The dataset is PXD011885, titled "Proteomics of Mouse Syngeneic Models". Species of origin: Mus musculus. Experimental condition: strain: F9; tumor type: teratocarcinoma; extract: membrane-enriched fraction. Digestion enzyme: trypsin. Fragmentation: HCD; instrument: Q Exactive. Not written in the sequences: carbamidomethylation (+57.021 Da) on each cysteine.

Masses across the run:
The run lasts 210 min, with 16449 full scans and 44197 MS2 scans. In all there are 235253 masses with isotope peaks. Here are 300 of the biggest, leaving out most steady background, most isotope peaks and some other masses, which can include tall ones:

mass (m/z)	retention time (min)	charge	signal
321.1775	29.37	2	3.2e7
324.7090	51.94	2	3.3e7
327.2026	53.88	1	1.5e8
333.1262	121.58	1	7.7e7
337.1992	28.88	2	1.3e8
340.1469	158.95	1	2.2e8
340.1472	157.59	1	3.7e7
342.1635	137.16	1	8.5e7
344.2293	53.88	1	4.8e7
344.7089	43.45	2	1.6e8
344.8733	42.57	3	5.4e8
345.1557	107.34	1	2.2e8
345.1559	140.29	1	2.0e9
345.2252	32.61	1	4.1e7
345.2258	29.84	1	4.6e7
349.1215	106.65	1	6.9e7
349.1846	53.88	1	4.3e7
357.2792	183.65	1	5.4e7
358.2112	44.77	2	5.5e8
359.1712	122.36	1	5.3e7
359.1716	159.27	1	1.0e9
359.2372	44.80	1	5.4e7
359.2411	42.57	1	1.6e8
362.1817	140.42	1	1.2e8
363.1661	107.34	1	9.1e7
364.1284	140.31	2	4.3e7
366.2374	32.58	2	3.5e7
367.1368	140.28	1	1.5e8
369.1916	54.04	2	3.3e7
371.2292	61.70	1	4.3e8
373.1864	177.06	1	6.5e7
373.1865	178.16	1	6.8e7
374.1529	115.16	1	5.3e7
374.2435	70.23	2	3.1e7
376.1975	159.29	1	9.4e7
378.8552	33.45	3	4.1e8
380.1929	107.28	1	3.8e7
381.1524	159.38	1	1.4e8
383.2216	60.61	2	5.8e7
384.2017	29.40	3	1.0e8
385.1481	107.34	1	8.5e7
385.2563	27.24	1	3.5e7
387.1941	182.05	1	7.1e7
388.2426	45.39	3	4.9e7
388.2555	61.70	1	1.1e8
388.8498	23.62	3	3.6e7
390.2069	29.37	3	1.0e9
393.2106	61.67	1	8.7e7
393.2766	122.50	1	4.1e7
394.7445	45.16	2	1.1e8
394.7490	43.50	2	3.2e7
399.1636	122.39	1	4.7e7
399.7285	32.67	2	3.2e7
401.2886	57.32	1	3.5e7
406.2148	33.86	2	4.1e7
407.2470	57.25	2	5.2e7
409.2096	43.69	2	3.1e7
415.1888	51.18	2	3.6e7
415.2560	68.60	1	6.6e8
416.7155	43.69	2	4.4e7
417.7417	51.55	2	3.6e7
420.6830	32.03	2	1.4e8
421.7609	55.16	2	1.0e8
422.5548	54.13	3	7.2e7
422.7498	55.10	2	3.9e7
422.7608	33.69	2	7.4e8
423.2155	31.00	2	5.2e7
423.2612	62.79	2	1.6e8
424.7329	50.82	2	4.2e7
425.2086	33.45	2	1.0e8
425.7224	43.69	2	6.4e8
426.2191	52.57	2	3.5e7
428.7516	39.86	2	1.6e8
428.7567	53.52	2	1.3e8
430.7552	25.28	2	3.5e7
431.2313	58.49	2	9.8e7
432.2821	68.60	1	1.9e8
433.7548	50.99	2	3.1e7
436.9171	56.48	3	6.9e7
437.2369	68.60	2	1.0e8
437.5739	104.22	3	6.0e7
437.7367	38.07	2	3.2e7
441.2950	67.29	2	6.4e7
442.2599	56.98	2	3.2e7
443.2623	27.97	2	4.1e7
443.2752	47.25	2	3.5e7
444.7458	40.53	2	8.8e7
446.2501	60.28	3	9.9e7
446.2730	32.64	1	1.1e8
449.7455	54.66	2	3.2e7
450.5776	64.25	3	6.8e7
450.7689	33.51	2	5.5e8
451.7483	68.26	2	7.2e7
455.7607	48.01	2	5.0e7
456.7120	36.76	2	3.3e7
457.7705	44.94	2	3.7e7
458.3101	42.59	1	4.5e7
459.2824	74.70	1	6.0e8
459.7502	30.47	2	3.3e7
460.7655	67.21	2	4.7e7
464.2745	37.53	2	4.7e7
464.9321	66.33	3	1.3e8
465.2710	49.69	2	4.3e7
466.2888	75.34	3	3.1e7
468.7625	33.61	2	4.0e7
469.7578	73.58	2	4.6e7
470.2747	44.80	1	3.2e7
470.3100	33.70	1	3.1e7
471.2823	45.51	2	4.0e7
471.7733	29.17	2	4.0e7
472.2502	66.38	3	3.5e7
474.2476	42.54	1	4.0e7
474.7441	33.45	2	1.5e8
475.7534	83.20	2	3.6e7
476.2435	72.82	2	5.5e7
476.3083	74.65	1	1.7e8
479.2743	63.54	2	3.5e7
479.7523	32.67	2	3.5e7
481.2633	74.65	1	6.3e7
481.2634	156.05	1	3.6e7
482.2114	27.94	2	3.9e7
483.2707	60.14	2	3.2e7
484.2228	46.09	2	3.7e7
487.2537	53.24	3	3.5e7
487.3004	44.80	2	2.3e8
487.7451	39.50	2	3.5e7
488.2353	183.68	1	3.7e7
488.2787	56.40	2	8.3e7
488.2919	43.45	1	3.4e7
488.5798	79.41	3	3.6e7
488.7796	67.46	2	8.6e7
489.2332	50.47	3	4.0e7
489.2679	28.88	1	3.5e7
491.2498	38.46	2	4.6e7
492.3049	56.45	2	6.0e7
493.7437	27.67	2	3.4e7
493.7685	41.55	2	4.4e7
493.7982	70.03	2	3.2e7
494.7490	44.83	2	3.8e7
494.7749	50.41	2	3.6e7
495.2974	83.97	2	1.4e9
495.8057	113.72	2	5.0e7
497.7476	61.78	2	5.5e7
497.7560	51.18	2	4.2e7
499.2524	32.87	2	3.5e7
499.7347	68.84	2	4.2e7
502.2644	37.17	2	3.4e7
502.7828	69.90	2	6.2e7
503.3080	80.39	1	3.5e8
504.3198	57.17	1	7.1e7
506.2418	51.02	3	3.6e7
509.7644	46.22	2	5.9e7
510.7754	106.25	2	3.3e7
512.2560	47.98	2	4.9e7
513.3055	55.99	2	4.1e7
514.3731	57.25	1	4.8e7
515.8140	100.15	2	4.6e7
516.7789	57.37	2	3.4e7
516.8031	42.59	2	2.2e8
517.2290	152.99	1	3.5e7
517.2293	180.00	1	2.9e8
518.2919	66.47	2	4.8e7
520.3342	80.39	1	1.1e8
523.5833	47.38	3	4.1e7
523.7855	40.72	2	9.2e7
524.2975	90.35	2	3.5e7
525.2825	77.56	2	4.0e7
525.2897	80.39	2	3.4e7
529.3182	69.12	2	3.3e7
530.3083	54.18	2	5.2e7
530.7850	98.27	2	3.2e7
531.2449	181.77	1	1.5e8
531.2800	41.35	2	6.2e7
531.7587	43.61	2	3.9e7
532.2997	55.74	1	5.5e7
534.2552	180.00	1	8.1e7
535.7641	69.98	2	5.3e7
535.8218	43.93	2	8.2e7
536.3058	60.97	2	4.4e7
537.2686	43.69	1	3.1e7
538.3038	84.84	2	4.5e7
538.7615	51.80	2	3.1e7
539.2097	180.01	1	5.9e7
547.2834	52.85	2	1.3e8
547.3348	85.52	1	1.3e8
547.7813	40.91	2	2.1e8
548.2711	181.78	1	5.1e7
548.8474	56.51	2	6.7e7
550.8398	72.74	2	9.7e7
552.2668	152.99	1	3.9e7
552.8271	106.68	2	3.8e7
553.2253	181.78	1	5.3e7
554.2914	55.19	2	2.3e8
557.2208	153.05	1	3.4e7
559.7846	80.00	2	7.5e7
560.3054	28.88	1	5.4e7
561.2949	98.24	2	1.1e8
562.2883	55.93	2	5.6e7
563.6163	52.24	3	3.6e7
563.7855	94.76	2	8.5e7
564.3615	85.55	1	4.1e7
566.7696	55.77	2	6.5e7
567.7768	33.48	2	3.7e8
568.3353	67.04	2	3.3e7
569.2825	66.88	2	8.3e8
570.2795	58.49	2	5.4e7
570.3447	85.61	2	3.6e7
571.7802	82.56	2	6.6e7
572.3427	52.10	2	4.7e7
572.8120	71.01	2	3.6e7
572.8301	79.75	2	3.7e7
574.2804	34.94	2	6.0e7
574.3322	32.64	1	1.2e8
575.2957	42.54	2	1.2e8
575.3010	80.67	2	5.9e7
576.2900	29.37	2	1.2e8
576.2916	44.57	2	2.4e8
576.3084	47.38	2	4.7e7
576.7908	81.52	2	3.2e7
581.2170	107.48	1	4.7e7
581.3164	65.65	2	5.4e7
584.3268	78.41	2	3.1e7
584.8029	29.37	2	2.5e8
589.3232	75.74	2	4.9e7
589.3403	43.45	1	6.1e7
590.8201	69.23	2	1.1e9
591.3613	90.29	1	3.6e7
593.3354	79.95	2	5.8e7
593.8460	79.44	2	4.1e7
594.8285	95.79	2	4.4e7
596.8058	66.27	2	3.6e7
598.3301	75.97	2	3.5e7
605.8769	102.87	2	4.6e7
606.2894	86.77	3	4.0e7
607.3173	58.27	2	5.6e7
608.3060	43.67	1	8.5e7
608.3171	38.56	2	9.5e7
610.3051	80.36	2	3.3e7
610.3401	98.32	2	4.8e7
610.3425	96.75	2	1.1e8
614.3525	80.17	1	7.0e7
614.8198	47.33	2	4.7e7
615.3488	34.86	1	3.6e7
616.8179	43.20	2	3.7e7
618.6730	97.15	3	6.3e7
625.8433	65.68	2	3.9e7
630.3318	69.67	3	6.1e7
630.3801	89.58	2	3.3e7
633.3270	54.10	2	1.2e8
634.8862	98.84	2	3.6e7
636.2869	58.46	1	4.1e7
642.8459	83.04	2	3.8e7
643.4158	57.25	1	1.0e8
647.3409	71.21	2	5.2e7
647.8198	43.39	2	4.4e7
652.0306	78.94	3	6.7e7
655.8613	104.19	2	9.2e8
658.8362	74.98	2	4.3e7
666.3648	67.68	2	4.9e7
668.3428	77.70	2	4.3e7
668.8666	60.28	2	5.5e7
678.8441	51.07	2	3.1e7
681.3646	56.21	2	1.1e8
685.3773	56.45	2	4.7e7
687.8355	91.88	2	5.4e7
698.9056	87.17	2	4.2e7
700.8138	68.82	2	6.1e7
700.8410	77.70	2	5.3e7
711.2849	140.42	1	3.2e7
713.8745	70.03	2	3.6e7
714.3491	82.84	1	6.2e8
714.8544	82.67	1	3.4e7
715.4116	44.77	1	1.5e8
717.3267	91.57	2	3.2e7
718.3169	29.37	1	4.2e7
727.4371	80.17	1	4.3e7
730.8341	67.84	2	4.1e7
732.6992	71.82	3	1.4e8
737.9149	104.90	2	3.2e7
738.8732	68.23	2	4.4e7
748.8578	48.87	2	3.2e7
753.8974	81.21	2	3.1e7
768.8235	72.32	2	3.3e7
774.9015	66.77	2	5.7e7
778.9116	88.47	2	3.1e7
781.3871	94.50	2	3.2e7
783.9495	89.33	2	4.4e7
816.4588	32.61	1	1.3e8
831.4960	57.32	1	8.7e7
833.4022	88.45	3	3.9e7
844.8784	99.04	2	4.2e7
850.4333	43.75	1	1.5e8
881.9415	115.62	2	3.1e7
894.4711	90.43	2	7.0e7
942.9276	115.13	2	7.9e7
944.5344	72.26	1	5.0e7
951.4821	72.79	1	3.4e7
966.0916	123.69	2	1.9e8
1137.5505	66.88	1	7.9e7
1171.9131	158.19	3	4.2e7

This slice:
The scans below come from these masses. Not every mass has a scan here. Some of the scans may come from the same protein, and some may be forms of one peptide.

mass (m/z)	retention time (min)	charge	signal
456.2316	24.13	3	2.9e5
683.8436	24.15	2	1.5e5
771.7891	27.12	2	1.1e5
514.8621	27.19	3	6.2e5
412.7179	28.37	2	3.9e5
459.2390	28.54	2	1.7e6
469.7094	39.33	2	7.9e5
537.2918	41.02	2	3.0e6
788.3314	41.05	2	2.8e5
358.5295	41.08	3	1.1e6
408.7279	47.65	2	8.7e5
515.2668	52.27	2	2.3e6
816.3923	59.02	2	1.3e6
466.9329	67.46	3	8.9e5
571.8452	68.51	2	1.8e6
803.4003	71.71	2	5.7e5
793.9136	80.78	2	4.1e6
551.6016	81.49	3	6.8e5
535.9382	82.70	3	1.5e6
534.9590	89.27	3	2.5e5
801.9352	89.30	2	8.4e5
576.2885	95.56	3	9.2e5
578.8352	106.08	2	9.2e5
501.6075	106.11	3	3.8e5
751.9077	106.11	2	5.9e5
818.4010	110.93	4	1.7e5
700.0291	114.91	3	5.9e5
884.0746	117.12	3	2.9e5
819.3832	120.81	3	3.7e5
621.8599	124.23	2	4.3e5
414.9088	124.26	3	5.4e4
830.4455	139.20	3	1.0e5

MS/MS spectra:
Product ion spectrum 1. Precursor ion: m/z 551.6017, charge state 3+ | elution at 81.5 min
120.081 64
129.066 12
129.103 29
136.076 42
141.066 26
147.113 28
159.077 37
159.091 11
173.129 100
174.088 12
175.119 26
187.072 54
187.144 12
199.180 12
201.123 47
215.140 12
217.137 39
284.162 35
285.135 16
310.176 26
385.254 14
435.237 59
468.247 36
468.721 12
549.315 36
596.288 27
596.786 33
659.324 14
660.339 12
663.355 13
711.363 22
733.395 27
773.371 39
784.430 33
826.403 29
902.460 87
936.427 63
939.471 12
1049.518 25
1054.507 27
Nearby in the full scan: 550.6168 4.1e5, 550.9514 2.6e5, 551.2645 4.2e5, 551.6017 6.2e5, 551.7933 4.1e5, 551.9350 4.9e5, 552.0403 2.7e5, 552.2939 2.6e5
Interpreted peaks:
- y(1), 147.113
- y(2), 310.176
- y(4), 468.247
- y(5)²⁺, 284.162
- y(7), 711.363
- y(8), 826.403
- y(9), 939.471
- y(10), 1054.507
- y(11)²⁺, 596.288
- y(1)-H2O, 129.103
- a(2), 174.088
- imm F, 120.081
- imm Y, 136.076
- y(11)²⁺ isotope, 596.786
Leading candidate: NSIFHDIDGSVTGYK
Estimated confidence: fairly confident, 90%

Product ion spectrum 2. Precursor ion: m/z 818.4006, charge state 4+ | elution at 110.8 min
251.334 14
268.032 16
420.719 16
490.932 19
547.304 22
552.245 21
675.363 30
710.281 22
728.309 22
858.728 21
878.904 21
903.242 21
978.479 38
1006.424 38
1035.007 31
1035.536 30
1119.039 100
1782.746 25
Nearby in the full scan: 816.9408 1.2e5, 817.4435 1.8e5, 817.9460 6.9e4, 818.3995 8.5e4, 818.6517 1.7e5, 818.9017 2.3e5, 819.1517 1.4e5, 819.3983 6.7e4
Interpreted peaks:
- y(5), 547.304
- y(6), 675.363
- y(17)²⁺, 978.479
- b(9), 1006.424
- b(10)²⁺, 552.245
- b(7)-H2O, 728.309
Leading candidate: DHAFTSSPYPVILSLENHCGLEQQAVMAR
Estimated confidence: tentative, 60%

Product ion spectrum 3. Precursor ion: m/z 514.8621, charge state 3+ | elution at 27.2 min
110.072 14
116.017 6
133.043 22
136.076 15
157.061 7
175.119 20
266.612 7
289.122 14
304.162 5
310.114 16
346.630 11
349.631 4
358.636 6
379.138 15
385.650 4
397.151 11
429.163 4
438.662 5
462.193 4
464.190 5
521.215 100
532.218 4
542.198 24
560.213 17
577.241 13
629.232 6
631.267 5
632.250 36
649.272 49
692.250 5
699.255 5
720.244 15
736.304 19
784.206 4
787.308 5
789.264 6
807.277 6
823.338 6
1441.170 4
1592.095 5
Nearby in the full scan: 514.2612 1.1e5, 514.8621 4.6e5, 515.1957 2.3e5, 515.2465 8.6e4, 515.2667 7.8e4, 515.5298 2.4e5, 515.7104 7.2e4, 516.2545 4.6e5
Interpreted peaks:
- y(1), 175.119
- y(2), 304.162
- y(3), 464.190
- y(4), 521.215
- y(5), 649.272
- y(6), 736.304
- y(7), 823.338
- b(3), 310.114
- b(4), 397.151
- b(5), 560.213
- b(6), 720.244
- b(7), 807.277
- y(5)-H2O, 631.267
- y(5)-NH3, 632.250
- b(4)-H2O, 379.138
- b(5)-H2O, 542.198
- b(7)-H2O, 789.264
- a(5), 532.218
- a(6), 692.250
- imm H, 110.072
- imm C(cam), 133.043
- imm Y, 136.076
Leading candidate: DGHSYCSSQGCER
Estimated confidence: confident, 99%

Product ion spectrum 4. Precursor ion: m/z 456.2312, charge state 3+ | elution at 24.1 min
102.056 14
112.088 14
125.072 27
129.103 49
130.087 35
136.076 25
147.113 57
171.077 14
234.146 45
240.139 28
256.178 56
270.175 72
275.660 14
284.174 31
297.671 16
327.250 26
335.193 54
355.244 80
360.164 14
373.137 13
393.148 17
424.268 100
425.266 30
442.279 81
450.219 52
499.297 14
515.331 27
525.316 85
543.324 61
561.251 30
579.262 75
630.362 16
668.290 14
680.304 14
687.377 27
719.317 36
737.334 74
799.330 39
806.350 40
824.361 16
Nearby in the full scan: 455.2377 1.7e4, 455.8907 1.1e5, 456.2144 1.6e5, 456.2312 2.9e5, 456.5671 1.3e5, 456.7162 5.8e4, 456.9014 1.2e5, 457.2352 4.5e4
Interpreted peaks:
- y(1), 147.113
- y(2), 234.146
- y(3), 335.193
- y(4), 450.219
- y(5), 579.262
- y(6), 680.304
- y(7), 737.334
- y(8), 824.361
- b(2), 256.178
- b(3), 355.244
- b(4), 442.279
- b(5), 543.324
- b(6), 630.362
- b(7), 687.377
- y(1)-H2O, 129.103
- y(1)-NH3, 130.087
- y(5)-H2O, 561.251
- y(7)-H2O, 719.317
- y(7)-H2O²⁺, 360.164
- y(8)-H2O, 806.350
- b(4)-H2O, 424.268
- b(5)-H2O, 525.316
- a(3), 327.250
- a(5), 515.331
- imm E, 102.056
- imm R-NH3, 112.088
Leading candidate: RVVSTSGTEDTSK
Estimated confidence: fairly confident, 90%

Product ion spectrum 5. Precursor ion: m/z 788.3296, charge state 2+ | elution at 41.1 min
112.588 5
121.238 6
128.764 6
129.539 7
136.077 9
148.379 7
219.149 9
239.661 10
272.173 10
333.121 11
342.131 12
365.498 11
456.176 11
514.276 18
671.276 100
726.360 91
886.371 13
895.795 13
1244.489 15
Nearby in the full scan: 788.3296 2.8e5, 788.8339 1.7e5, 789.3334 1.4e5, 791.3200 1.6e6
Interpreted peaks:
- y(2), 272.173
- y(4), 514.276
- y(6), 726.360
- y(7), 886.371
- y(10), 1244.489
- y(11)²⁺, 671.276
- internal PDE, 342.131
- internal PDEN, 456.176
- imm Y, 136.077
Leading candidate: YAPDENCPDQNPR
Estimated confidence: confident, 99%

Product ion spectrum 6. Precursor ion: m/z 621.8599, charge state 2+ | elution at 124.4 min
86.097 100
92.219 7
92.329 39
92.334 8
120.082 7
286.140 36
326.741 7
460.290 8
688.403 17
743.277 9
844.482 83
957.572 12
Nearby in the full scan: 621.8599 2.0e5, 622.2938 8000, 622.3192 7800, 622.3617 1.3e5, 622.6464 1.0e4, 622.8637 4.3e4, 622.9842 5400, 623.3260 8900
Interpreted peaks:
- y(4), 460.290
- y(6), 688.403
- y(8), 844.482
- y(9), 957.572
- b(3), 286.140
- imm L/I, 86.097
Leading candidate: GDLIGVVEALTR
Estimated confidence: fairly confident, 90%

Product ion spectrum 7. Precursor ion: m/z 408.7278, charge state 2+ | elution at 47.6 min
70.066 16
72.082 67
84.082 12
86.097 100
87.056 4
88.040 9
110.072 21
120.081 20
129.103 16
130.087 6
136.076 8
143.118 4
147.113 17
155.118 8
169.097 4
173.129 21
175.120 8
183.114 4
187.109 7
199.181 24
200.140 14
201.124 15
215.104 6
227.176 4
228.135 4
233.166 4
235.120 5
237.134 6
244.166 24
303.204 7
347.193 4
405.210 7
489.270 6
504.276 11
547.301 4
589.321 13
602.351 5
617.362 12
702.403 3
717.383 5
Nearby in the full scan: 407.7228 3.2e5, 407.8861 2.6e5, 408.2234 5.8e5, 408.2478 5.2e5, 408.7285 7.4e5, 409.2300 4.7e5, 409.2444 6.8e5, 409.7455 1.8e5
Interpreted peaks:
- y(1), 147.113
- y(3), 303.204
- y(5), 489.270
- y(6), 602.351
- y(7), 717.383
- b(2), 215.104
- y(1)-H2O, 129.103
- y(1)-NH3, 130.087
- a(2), 187.109
- imm V, 72.082
- imm K-NH3, 84.082
- imm L/I, 86.097
- imm D, 88.040
Leading candidate: VDIADGVK
Estimated confidence: confident, 99%

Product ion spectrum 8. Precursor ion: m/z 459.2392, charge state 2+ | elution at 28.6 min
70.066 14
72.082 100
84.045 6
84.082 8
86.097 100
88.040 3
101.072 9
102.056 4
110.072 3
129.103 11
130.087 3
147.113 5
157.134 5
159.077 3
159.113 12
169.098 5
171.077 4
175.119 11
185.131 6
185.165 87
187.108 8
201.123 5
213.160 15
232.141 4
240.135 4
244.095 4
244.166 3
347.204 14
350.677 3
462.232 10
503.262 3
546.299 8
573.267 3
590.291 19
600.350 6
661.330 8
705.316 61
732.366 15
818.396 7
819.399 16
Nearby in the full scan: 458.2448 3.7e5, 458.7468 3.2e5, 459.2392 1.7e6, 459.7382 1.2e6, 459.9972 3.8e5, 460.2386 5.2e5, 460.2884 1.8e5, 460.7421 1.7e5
Interpreted peaks:
- y(1), 175.119
- y(3), 347.204
- y(4), 462.232
- y(5), 590.291
- y(6), 705.316
- y(7), 818.396
- b(2), 213.160
- y(5)-NH3, 573.267
- a(2), 185.165
- internal DQ, 244.095
- imm V, 72.082
- imm Q-NH3, 84.045
- imm L/I, 86.097
- imm D, 88.040
- imm Q, 101.072
Leading candidate: VIDQDTAR
Estimated confidence: confident, 99%

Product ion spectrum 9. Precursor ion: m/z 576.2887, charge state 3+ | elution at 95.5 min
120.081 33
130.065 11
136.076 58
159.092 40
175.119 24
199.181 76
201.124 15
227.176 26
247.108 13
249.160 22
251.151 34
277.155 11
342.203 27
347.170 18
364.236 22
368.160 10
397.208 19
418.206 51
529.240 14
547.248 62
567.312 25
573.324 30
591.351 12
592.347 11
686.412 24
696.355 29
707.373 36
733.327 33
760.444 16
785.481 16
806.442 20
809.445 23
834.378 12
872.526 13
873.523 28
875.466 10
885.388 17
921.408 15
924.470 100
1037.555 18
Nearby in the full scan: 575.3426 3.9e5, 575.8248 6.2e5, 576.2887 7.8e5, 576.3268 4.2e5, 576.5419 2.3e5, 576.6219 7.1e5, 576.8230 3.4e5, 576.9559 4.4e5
Interpreted peaks:
- y(1), 175.119
- y(3), 347.170
- y(4), 418.206
- y(5), 547.248
- y(6), 733.327
- y(7), 834.378
- y(8), 921.408
- b(2), 251.151
- b(3), 364.236
- b(5), 592.347
- b(6), 707.373
- b(7), 806.442
- y(5)-H2O, 529.240
- b(8)-H2O, 875.466
- internal LLD, 342.203
- imm W, 159.092
Leading candidate: LHLLDDVSTWEAGDR
Estimated confidence: confident, 99%
Likely interfering peptide: FGYVLPDITK, 2+, precursor 576.82. Ions: b(3) 368.160, y(5) 573.324, y(6) 686.412, y(7) 785.481

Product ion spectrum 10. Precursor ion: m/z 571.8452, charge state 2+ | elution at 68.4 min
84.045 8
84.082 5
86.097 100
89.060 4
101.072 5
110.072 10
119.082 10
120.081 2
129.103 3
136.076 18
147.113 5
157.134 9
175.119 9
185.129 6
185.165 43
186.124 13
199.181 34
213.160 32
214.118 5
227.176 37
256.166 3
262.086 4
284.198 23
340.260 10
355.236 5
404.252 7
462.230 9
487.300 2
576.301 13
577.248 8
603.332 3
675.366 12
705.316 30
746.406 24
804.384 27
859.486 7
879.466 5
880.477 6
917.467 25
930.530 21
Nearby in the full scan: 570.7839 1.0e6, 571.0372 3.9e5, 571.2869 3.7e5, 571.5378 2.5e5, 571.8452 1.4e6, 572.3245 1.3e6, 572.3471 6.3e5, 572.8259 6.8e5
Interpreted peaks:
- y(1), 147.113
- y(4), 404.252
- y(6), 576.301
- y(7), 675.366
- y(8), 746.406
- y(9), 859.486
- y(10), 930.530
- b(2), 213.160
- b(3), 284.198
- y(1)-H2O, 129.103
- a(2), 185.165
- internal AI-CO, 157.134
- internal AI, 185.129
- internal AIA, 256.166
- internal VAIA, 355.236
- imm K-NH3, 84.082
- imm L/I, 86.097
Leading candidate: IVAIAVGDSAVK
Estimated confidence: confident, 99%
Likely interfering peptide: LLLVQDASER, 2+, precursor 572.33. Ions: y(1) 175.119, b(2) 227.176, b(3) 340.260, y(4) 462.230, y(6) 705.316, y(7) 804.384, y(8) 917.467

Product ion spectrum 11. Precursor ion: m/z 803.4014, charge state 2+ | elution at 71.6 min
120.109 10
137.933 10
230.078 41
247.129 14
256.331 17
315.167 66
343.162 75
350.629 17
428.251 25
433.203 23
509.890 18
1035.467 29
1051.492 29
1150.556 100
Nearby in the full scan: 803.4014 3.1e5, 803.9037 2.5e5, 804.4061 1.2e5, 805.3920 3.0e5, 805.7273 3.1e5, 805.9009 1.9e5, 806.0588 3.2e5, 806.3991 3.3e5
Interpreted peaks:
- y(4), 433.203
- y(10), 1051.492
- y(11), 1150.556
- b(3), 230.078
- b(4), 343.162
- a(4), 315.167
Leading candidate: GGDIIVQNSAFADNGK
Estimated confidence: fairly confident, 90%

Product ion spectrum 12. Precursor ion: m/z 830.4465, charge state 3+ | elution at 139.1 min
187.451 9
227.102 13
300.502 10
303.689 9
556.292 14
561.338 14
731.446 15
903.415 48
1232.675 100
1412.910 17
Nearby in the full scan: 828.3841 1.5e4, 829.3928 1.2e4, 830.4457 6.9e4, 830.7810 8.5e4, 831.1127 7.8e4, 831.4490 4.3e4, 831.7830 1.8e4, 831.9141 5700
Interpreted peaks:
- y(5), 561.338
- y(7), 731.446
- y(11), 1232.675
- b(7), 903.415
- internal PE, 227.102
Leading candidate: QEIFQEQLAAVPEFQGLGPLFK
Estimated confidence: tentative, 60%

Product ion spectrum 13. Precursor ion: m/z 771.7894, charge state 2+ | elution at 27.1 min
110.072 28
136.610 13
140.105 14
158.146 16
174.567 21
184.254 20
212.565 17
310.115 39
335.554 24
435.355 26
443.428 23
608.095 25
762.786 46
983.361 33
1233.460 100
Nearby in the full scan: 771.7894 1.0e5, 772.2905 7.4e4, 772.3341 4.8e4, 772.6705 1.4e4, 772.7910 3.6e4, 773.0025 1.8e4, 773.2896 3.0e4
Interpreted peaks:
- y(8), 983.361
- y(10), 1233.460
- b(3), 310.115
- parent-H2O²⁺, 762.786
- imm H, 110.072
Leading candidate: DGHSYCSSQGCER
Estimated confidence: tentative, 60%

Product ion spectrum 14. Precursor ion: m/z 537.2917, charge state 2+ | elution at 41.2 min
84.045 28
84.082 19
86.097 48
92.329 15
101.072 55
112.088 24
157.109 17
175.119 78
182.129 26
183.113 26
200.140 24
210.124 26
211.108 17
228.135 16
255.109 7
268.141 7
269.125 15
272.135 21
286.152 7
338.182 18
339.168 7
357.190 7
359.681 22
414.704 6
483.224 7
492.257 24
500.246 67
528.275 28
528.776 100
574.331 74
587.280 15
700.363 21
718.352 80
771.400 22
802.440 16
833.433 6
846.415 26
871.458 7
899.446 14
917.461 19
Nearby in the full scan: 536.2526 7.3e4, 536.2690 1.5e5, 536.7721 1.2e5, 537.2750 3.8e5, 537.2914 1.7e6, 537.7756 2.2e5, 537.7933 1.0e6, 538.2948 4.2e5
Interpreted peaks:
- y(1), 175.119
- y(5), 574.331
- y(7), 802.440
- y(8), 917.461
- b(2), 272.135
- b(4), 500.246
- b(5), 587.280
- b(6), 700.363
- b(7), 771.400
- y(1)-H2O, 157.109
- y(2)-NH3, 286.152
- y(3)-NH3, 357.190
- b(2)-NH3, 255.109
- b(4)-NH3, 483.224
- parent-NH3²⁺, 528.776
- imm Q-NH3, 84.045
- imm L/I, 86.097
- imm Q, 101.072
- imm R-NH3, 112.088
Leading candidate: RDIDSLAQR
Estimated confidence: confident, 99%

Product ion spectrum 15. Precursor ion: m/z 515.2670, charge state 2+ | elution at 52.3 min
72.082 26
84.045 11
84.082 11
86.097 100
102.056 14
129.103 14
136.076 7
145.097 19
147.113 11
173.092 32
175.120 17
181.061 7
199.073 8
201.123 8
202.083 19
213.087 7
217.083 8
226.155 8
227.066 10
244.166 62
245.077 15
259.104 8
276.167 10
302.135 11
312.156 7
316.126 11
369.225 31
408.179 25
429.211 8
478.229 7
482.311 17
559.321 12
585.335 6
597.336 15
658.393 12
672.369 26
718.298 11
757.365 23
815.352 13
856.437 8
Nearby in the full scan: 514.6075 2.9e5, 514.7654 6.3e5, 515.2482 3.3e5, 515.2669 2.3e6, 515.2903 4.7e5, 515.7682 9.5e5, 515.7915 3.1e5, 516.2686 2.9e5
Interpreted peaks:
- y(1), 147.113
- y(2), 244.166
- y(5), 585.335
- y(6), 672.369
- b(2), 245.077
- y(1)-H2O, 129.103
- y(2)-H2O, 226.155
- b(2)-H2O, 227.066
- a(1), 102.056
- a(2), 217.083
- internal SNN, 316.126
- internal ISNN, 429.211
- imm E-H2O, 84.045
- imm K-NH3, 84.082
- imm L/I, 86.097
Leading candidate: EDISNNIPK
Estimated confidence: confident, 99%
Likely interfering peptide: TAVCDIPPR, 2+, precursor 514.77. Ions: b(2) 173.092, y(1) 175.120, y(3) 369.225, y(4) 482.311, y(5) 597.336, y(6) 757.365, y(7) 856.437

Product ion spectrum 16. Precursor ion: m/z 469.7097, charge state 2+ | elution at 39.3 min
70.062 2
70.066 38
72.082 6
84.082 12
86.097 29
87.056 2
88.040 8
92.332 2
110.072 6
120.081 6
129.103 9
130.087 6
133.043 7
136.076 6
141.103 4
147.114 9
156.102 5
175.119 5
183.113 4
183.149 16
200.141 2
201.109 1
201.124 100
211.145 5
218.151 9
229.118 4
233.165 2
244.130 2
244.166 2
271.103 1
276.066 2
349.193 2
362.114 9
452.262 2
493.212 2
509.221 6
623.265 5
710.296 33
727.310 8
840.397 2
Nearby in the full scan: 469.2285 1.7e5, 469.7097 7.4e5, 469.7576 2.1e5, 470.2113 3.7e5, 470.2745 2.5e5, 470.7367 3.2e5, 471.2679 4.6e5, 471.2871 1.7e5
Interpreted peaks:
- y(1), 147.114
- y(2), 218.151
- y(3), 349.193
- y(4), 509.221
- y(5), 623.265
- y(6), 710.296
- b(2), 229.118
- y(1)-H2O, 129.103
- y(1)-NH3, 130.087
- y(2)-H2O, 200.141
- a(1), 88.040
- a(2), 201.124
- internal SNC, 362.114
- imm K-NH3, 84.082
- imm L/I, 86.097
- imm N, 87.056
- imm C(cam), 133.043
Leading candidate: DISNCMAK
Estimated confidence: confident, 99%

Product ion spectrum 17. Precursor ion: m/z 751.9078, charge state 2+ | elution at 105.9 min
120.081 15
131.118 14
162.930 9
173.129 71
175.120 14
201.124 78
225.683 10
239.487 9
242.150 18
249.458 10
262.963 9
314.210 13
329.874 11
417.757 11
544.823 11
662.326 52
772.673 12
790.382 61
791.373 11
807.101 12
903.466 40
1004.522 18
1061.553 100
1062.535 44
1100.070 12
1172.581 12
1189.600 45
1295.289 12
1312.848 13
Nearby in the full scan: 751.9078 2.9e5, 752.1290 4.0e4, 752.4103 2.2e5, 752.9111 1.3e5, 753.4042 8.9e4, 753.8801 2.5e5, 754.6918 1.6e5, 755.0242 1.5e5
Interpreted peaks:
- y(1), 175.120
- y(5), 662.326
- y(6), 790.382
- y(7), 903.466
- y(8), 1004.522
- y(9), 1061.553
- y(10), 1189.600
- b(2), 201.124
- b(3), 314.210
- y(10)-NH3, 1172.581
- a(2), 173.129
- internal LQ, 242.150
Leading candidate: SLLQGTIQMIQDR
Estimated confidence: confident, 99%

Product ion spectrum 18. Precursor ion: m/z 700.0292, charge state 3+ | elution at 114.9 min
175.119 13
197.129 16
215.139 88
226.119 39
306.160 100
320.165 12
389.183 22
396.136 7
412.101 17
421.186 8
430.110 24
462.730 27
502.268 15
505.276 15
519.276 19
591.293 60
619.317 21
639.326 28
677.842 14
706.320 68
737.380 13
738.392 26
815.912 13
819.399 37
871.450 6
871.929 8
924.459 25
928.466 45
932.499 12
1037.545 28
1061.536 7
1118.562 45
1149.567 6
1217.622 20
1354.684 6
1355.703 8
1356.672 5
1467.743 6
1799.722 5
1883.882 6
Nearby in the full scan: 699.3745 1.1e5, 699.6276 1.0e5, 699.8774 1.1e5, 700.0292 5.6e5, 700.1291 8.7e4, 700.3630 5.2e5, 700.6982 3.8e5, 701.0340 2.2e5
Interpreted peaks:
- y(1), 175.119
- y(2), 306.160
- y(3), 421.186
- y(5), 591.293
- y(6), 706.320
- y(7), 819.399
- y(8), 932.499
- y(9), 1061.536
- y(10), 1118.562
- y(11), 1217.622
- y(12), 1354.684
- y(12)²⁺, 677.842
- y(13), 1467.743
- y(14)²⁺, 815.912
- y(16)²⁺, 928.466
- y(16)³⁺, 619.317
- b(9), 1037.545
- b(9)²⁺, 519.276
- y(15)-NH3²⁺, 871.450
- b(10)-NH3, 1149.567
- a(2), 215.139
- internal PQ, 226.119
- internal PQY, 389.183
- internal IPQY, 502.268
- internal PQYLH, 639.326
- internal PQYLHV, 738.392
Leading candidate: EIPQYLHVGEIIDGIDMR
Estimated confidence: confident, 99%

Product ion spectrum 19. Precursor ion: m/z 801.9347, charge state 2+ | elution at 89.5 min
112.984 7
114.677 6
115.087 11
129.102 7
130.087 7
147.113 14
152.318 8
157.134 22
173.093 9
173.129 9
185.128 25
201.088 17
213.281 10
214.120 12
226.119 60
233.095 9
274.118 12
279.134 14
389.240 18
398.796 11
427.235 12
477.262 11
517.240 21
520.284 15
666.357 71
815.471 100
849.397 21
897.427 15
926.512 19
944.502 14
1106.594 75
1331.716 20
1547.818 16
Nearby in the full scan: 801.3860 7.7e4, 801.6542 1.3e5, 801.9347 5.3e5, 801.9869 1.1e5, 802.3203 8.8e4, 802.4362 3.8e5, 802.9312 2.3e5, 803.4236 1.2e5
Interpreted peaks:
- y(1), 147.113
- y(3), 389.240
- y(4), 520.284
- y(7), 815.471
- y(9), 1106.594
- y(11), 1331.716
- y(11)²⁺, 666.357
- b(2), 185.128
- y(1)-H2O, 129.102
- y(1)-NH3, 130.087
- y(8)-NH3, 926.512
- a(2), 157.134
- internal PQ, 226.119
- internal PVVM, 427.235
- internal PQYQ, 517.240
Leading candidate: AISPQYQPVVMLEK
Estimated confidence: confident, 99%

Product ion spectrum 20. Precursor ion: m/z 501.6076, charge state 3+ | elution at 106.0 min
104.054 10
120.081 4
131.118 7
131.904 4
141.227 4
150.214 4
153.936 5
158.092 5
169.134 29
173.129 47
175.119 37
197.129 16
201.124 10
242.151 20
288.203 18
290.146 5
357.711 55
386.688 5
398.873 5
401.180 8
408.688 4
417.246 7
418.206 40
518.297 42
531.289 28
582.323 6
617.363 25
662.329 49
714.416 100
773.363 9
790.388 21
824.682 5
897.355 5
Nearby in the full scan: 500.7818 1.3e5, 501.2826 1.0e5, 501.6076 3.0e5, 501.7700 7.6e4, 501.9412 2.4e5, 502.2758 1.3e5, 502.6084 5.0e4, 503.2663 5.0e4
The same neutral mass as scan 17, at another charge and at about the same time. The peaks in common include that scan's b(2), y(1), y(5) and y(6).
Interpreted peaks:
- y(1), 175.119
- y(2), 290.146
- y(3), 418.206
- y(4), 531.289
- y(5), 662.329
- y(6), 790.388
- b(2), 201.124
- y(1)-NH3, 158.092
- y(3)-NH3, 401.180
- y(6)-NH3, 773.363
- y(6)-H2O²⁺, 386.688
- b(6)-H2O, 582.323
- a(2), 173.129
- internal LQ, 242.151
- imm M, 104.054
Leading candidate: SLLQGTIQMIQDR
Estimated confidence: confident, 99%

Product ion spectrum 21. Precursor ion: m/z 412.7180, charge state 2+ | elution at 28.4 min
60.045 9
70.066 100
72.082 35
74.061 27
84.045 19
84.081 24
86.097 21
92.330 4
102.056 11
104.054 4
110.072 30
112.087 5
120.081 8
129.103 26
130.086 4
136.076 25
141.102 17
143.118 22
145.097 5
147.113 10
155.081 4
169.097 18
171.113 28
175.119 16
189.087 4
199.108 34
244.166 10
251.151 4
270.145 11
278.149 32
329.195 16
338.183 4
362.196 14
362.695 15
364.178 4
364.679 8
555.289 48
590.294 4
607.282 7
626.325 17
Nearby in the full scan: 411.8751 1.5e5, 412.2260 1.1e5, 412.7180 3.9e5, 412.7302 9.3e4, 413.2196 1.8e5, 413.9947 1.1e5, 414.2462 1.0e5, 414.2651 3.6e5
Interpreted peaks:
- y(1), 175.119
- y(3), 329.195
- y(5), 555.289
- y(5)²⁺, 278.149
- y(6), 626.325
- y(7)²⁺, 362.196
- b(2), 199.108
- b(3), 270.145
- a(1), 74.061
- a(2), 171.113
- internal PA-CO, 141.102
- internal GP, 155.081
- internal PA, 169.097
- imm P, 70.066
- imm E-H2O, 84.045
- imm E, 102.056
- imm R-NH3, 112.087
Leading candidate: TPAPEGPR
Estimated confidence: confident, 99%

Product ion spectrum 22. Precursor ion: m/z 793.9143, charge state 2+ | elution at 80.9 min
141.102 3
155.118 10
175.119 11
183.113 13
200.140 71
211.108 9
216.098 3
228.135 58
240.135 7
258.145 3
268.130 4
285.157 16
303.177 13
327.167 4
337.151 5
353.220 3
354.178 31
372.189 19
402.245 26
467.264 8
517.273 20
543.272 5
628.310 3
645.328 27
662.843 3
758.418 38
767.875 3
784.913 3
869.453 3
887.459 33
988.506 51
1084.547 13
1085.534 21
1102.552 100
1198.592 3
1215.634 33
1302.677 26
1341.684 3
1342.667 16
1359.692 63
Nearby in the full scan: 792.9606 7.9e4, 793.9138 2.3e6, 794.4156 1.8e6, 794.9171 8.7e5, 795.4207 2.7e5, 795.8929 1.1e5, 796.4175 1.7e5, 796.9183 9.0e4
Interpreted peaks:
- y(1), 175.119
- y(2), 303.177
- y(3), 402.245
- y(4), 517.273
- y(5), 645.328
- y(6), 758.418
- y(7), 887.459
- y(8), 988.506
- y(9), 1102.552
- y(10), 1215.634
- y(11), 1302.677
- y(12), 1359.692
- b(2), 228.135
- b(3), 285.157
- b(4), 372.189
- y(5)-NH3, 628.310
- y(7)-H2O, 869.453
- y(9)-H2O, 1084.547
- y(9)-NH3, 1085.534
- y(9)-NH3²⁺, 543.272
- y(10)-NH3, 1198.592
- y(12)-H2O, 1341.684
- y(12)-NH3, 1342.667
- b(2)-NH3, 211.108
- b(3)-NH3, 268.130
- b(4)-H2O, 354.178
- b(5)-H2O, 467.264
- a(2), 200.140
- parent-H2O²⁺, 784.913
- internal NT, 216.098
- internal LGS-H2O, 240.135
- internal LGS, 258.145
Leading candidate: NLGSINTELQDVQR
Estimated confidence: confident, 99%

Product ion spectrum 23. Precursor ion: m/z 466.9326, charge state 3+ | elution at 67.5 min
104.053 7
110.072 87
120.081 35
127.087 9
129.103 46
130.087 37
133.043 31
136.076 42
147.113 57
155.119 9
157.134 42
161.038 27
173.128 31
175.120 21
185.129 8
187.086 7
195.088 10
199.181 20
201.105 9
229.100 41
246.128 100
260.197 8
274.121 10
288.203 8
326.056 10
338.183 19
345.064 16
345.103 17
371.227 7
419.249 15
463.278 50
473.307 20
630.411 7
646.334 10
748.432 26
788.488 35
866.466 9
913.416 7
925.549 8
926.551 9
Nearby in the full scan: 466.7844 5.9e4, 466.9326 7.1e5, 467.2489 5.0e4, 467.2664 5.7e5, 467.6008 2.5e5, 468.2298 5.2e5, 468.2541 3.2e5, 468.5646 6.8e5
Interpreted peaks:
- y(1), 147.113
- y(2), 260.197
- y(6), 630.411
- y(8), 788.488
- y(9), 925.549
- y(9)²⁺, 463.278
- b(2), 274.121
- b(9), 913.416
- y(1)-H2O, 129.103
- y(1)-NH3, 130.087
- a(1), 133.043
- a(2), 246.128
- internal HG, 195.088
- internal TVH, 338.183
- internal SGLL, 371.227
- imm H, 110.072
- y(9) isotope, 926.551
Leading candidate: CITVHGTSGLLIK
Estimated confidence: confident, 99%

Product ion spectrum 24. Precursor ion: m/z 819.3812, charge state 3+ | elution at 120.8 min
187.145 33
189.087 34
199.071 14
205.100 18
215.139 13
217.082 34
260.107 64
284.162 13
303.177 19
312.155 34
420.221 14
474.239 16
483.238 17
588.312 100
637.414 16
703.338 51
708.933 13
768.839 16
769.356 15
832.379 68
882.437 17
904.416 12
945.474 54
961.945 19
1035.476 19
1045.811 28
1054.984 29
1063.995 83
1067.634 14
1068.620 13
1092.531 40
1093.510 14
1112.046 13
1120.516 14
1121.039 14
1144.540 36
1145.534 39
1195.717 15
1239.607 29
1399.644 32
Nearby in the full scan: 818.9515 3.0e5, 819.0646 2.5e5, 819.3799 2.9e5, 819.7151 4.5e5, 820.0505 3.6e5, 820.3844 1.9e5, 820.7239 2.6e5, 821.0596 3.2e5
Interpreted peaks:
- y(2), 303.177
- y(5), 588.312
- y(6), 703.338
- y(7), 832.379
- y(8), 945.474
- y(9), 1092.531
- y(10), 1239.607
- y(11), 1399.644
- y(12)²⁺, 768.839
- y(15)²⁺, 904.416
- y(16)²⁺, 961.945
- y(17)²⁺, 1035.476
- y(18)²⁺, 1063.995
- y(19)²⁺, 1120.516
- b(2), 217.082
- y(18)-H2O²⁺, 1054.984
- b(2)-H2O, 199.071
- b(3)-H2O, 312.155
- a(2), 189.087
- internal TI-CO, 187.145
- internal GF, 205.100
- internal TI, 215.139
Leading candidate: DTIGFDTLGHCFFLEDGVEQR
Estimated confidence: confident, 99%

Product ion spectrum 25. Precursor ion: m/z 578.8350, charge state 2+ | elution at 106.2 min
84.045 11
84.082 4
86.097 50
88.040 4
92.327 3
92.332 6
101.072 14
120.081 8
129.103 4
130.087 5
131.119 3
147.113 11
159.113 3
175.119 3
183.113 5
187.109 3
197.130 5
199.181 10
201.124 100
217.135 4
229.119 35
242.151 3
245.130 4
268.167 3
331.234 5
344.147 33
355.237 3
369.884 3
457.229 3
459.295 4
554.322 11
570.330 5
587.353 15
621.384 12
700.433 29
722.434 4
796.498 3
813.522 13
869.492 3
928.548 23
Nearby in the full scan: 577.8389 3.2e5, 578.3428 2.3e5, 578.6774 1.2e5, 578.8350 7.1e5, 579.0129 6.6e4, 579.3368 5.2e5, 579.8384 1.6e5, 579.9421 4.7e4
Interpreted peaks:
- y(1), 147.113
- y(3), 331.234
- y(4), 459.295
- y(5), 587.353
- y(6), 700.433
- y(7), 813.522
- y(8), 928.548
- b(2), 229.119
- b(3), 344.147
- b(4), 457.229
- y(1)-H2O, 129.103
- y(1)-NH3, 130.087
- y(7)-NH3, 796.498
- a(1), 88.040
- a(2), 201.124
- internal LQ, 242.151
- internal LLQ, 355.237
- imm Q-NH3, 84.045
- imm K-NH3, 84.082
- imm L/I, 86.097
- imm Q, 101.072
Leading candidate: DLDLLQQALK
Estimated confidence: confident, 99%

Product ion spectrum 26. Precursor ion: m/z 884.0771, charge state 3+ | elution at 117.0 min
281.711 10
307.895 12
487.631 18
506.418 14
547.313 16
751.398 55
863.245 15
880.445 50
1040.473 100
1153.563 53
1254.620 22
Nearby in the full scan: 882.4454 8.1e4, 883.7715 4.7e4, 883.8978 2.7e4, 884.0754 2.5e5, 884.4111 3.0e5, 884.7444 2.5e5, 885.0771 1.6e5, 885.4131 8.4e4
Interpreted peaks:
- y(5), 547.313
- y(7), 751.398
- y(8), 880.445
- y(9), 1040.473
- y(10), 1153.563
- y(11), 1254.620
Leading candidate: QFLDCSTTQSDLTLCEGFSEALK
Estimated confidence: fairly confident, 90%

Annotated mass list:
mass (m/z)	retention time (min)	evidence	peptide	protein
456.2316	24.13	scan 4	RVVSTSGTEDTSK	Pnpla6
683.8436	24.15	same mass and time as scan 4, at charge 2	RVVSTSGTEDTSK	Pnpla6
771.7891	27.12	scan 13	DGHSYCSSQGCER (uncertain)	Cemip2, if the peptide is right
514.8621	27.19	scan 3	DGHSYCSSQGCER	Cemip2
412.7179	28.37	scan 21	TPAPEGPR	Pnpla6
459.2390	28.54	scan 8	VIDQDTAR	Cemip2
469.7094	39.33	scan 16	DISNCMAK	Cemip2
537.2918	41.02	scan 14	RDIDSLAQR	Lman1
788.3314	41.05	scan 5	YAPDENCPDQNPR	Cemip2
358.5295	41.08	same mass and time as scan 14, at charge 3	RDIDSLAQR	Lman1
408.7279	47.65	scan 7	VDIADGVK	Cemip2
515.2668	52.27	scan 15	EDISNNIPK	Nifk
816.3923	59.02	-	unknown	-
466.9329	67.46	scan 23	CITVHGTSGLLIK	Cemip2
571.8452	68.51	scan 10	IVAIAVGDSAVK	Cemip2
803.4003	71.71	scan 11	GGDIIVQNSAFADNGK	Cemip2
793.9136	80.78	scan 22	NLGSINTELQDVQR	Sec22b
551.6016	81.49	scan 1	NSIFHDIDGSVTGYK	Cemip2
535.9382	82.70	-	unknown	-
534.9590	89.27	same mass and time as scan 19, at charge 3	AISPQYQPVVMLEK	Cemip2
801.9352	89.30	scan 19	AISPQYQPVVMLEK	Cemip2
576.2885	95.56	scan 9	LHLLDDVSTWEAGDR	Cemip2
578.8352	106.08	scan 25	DLDLLQQALK	Cemip2
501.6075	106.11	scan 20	SLLQGTIQMIQDR	Cemip2
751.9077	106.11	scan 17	SLLQGTIQMIQDR	Cemip2
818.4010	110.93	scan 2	DHAFTSSPYPVILSLENHCGLEQQAVMAR (uncertain)	Plcd3, if the peptide is right
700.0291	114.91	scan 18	EIPQYLHVGEIIDGIDMR	Cemip2
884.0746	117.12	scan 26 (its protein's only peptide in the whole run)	QFLDCSTTQSDLTLCEGFSEALK	Chchd10 (rests on one peptide)
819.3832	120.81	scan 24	DTIGFDTLGHCFFLEDGVEQR	Cemip2
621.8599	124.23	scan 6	GDLIGVVEALTR	Pnpla6
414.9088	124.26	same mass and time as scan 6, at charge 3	GDLIGVVEALTR	Pnpla6
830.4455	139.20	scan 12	QEIFQEQLAAVPEFQGLGPLFK (uncertain)	Copg1, if the peptide is right

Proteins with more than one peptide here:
- Scans 1, 3, 5, 7, 8, 9, 10, 11, 16, 17, 18, 19, 20, 23, 24 and 25: 15 peptides of Cell surface hyaluronidase (Cemip2, Q5FWI3). These scans cover residues 107-119, 271-278, 309-333, 410-432, 465-482, 581-614, 791-806, 947-961, 1029-1042, 1139-1151, 1162-1169 and 1372-1381 of its 1383 residues. Scan 13 may belong here too.
- Scans 4, 6 and 21: 3 peptides of Patatin-like phospholipase domain-containing protein 6 (Pnpla6, Q3TRM4). These scans cover residues 72-79, 353-365 and 675-686 of its 1355 residues.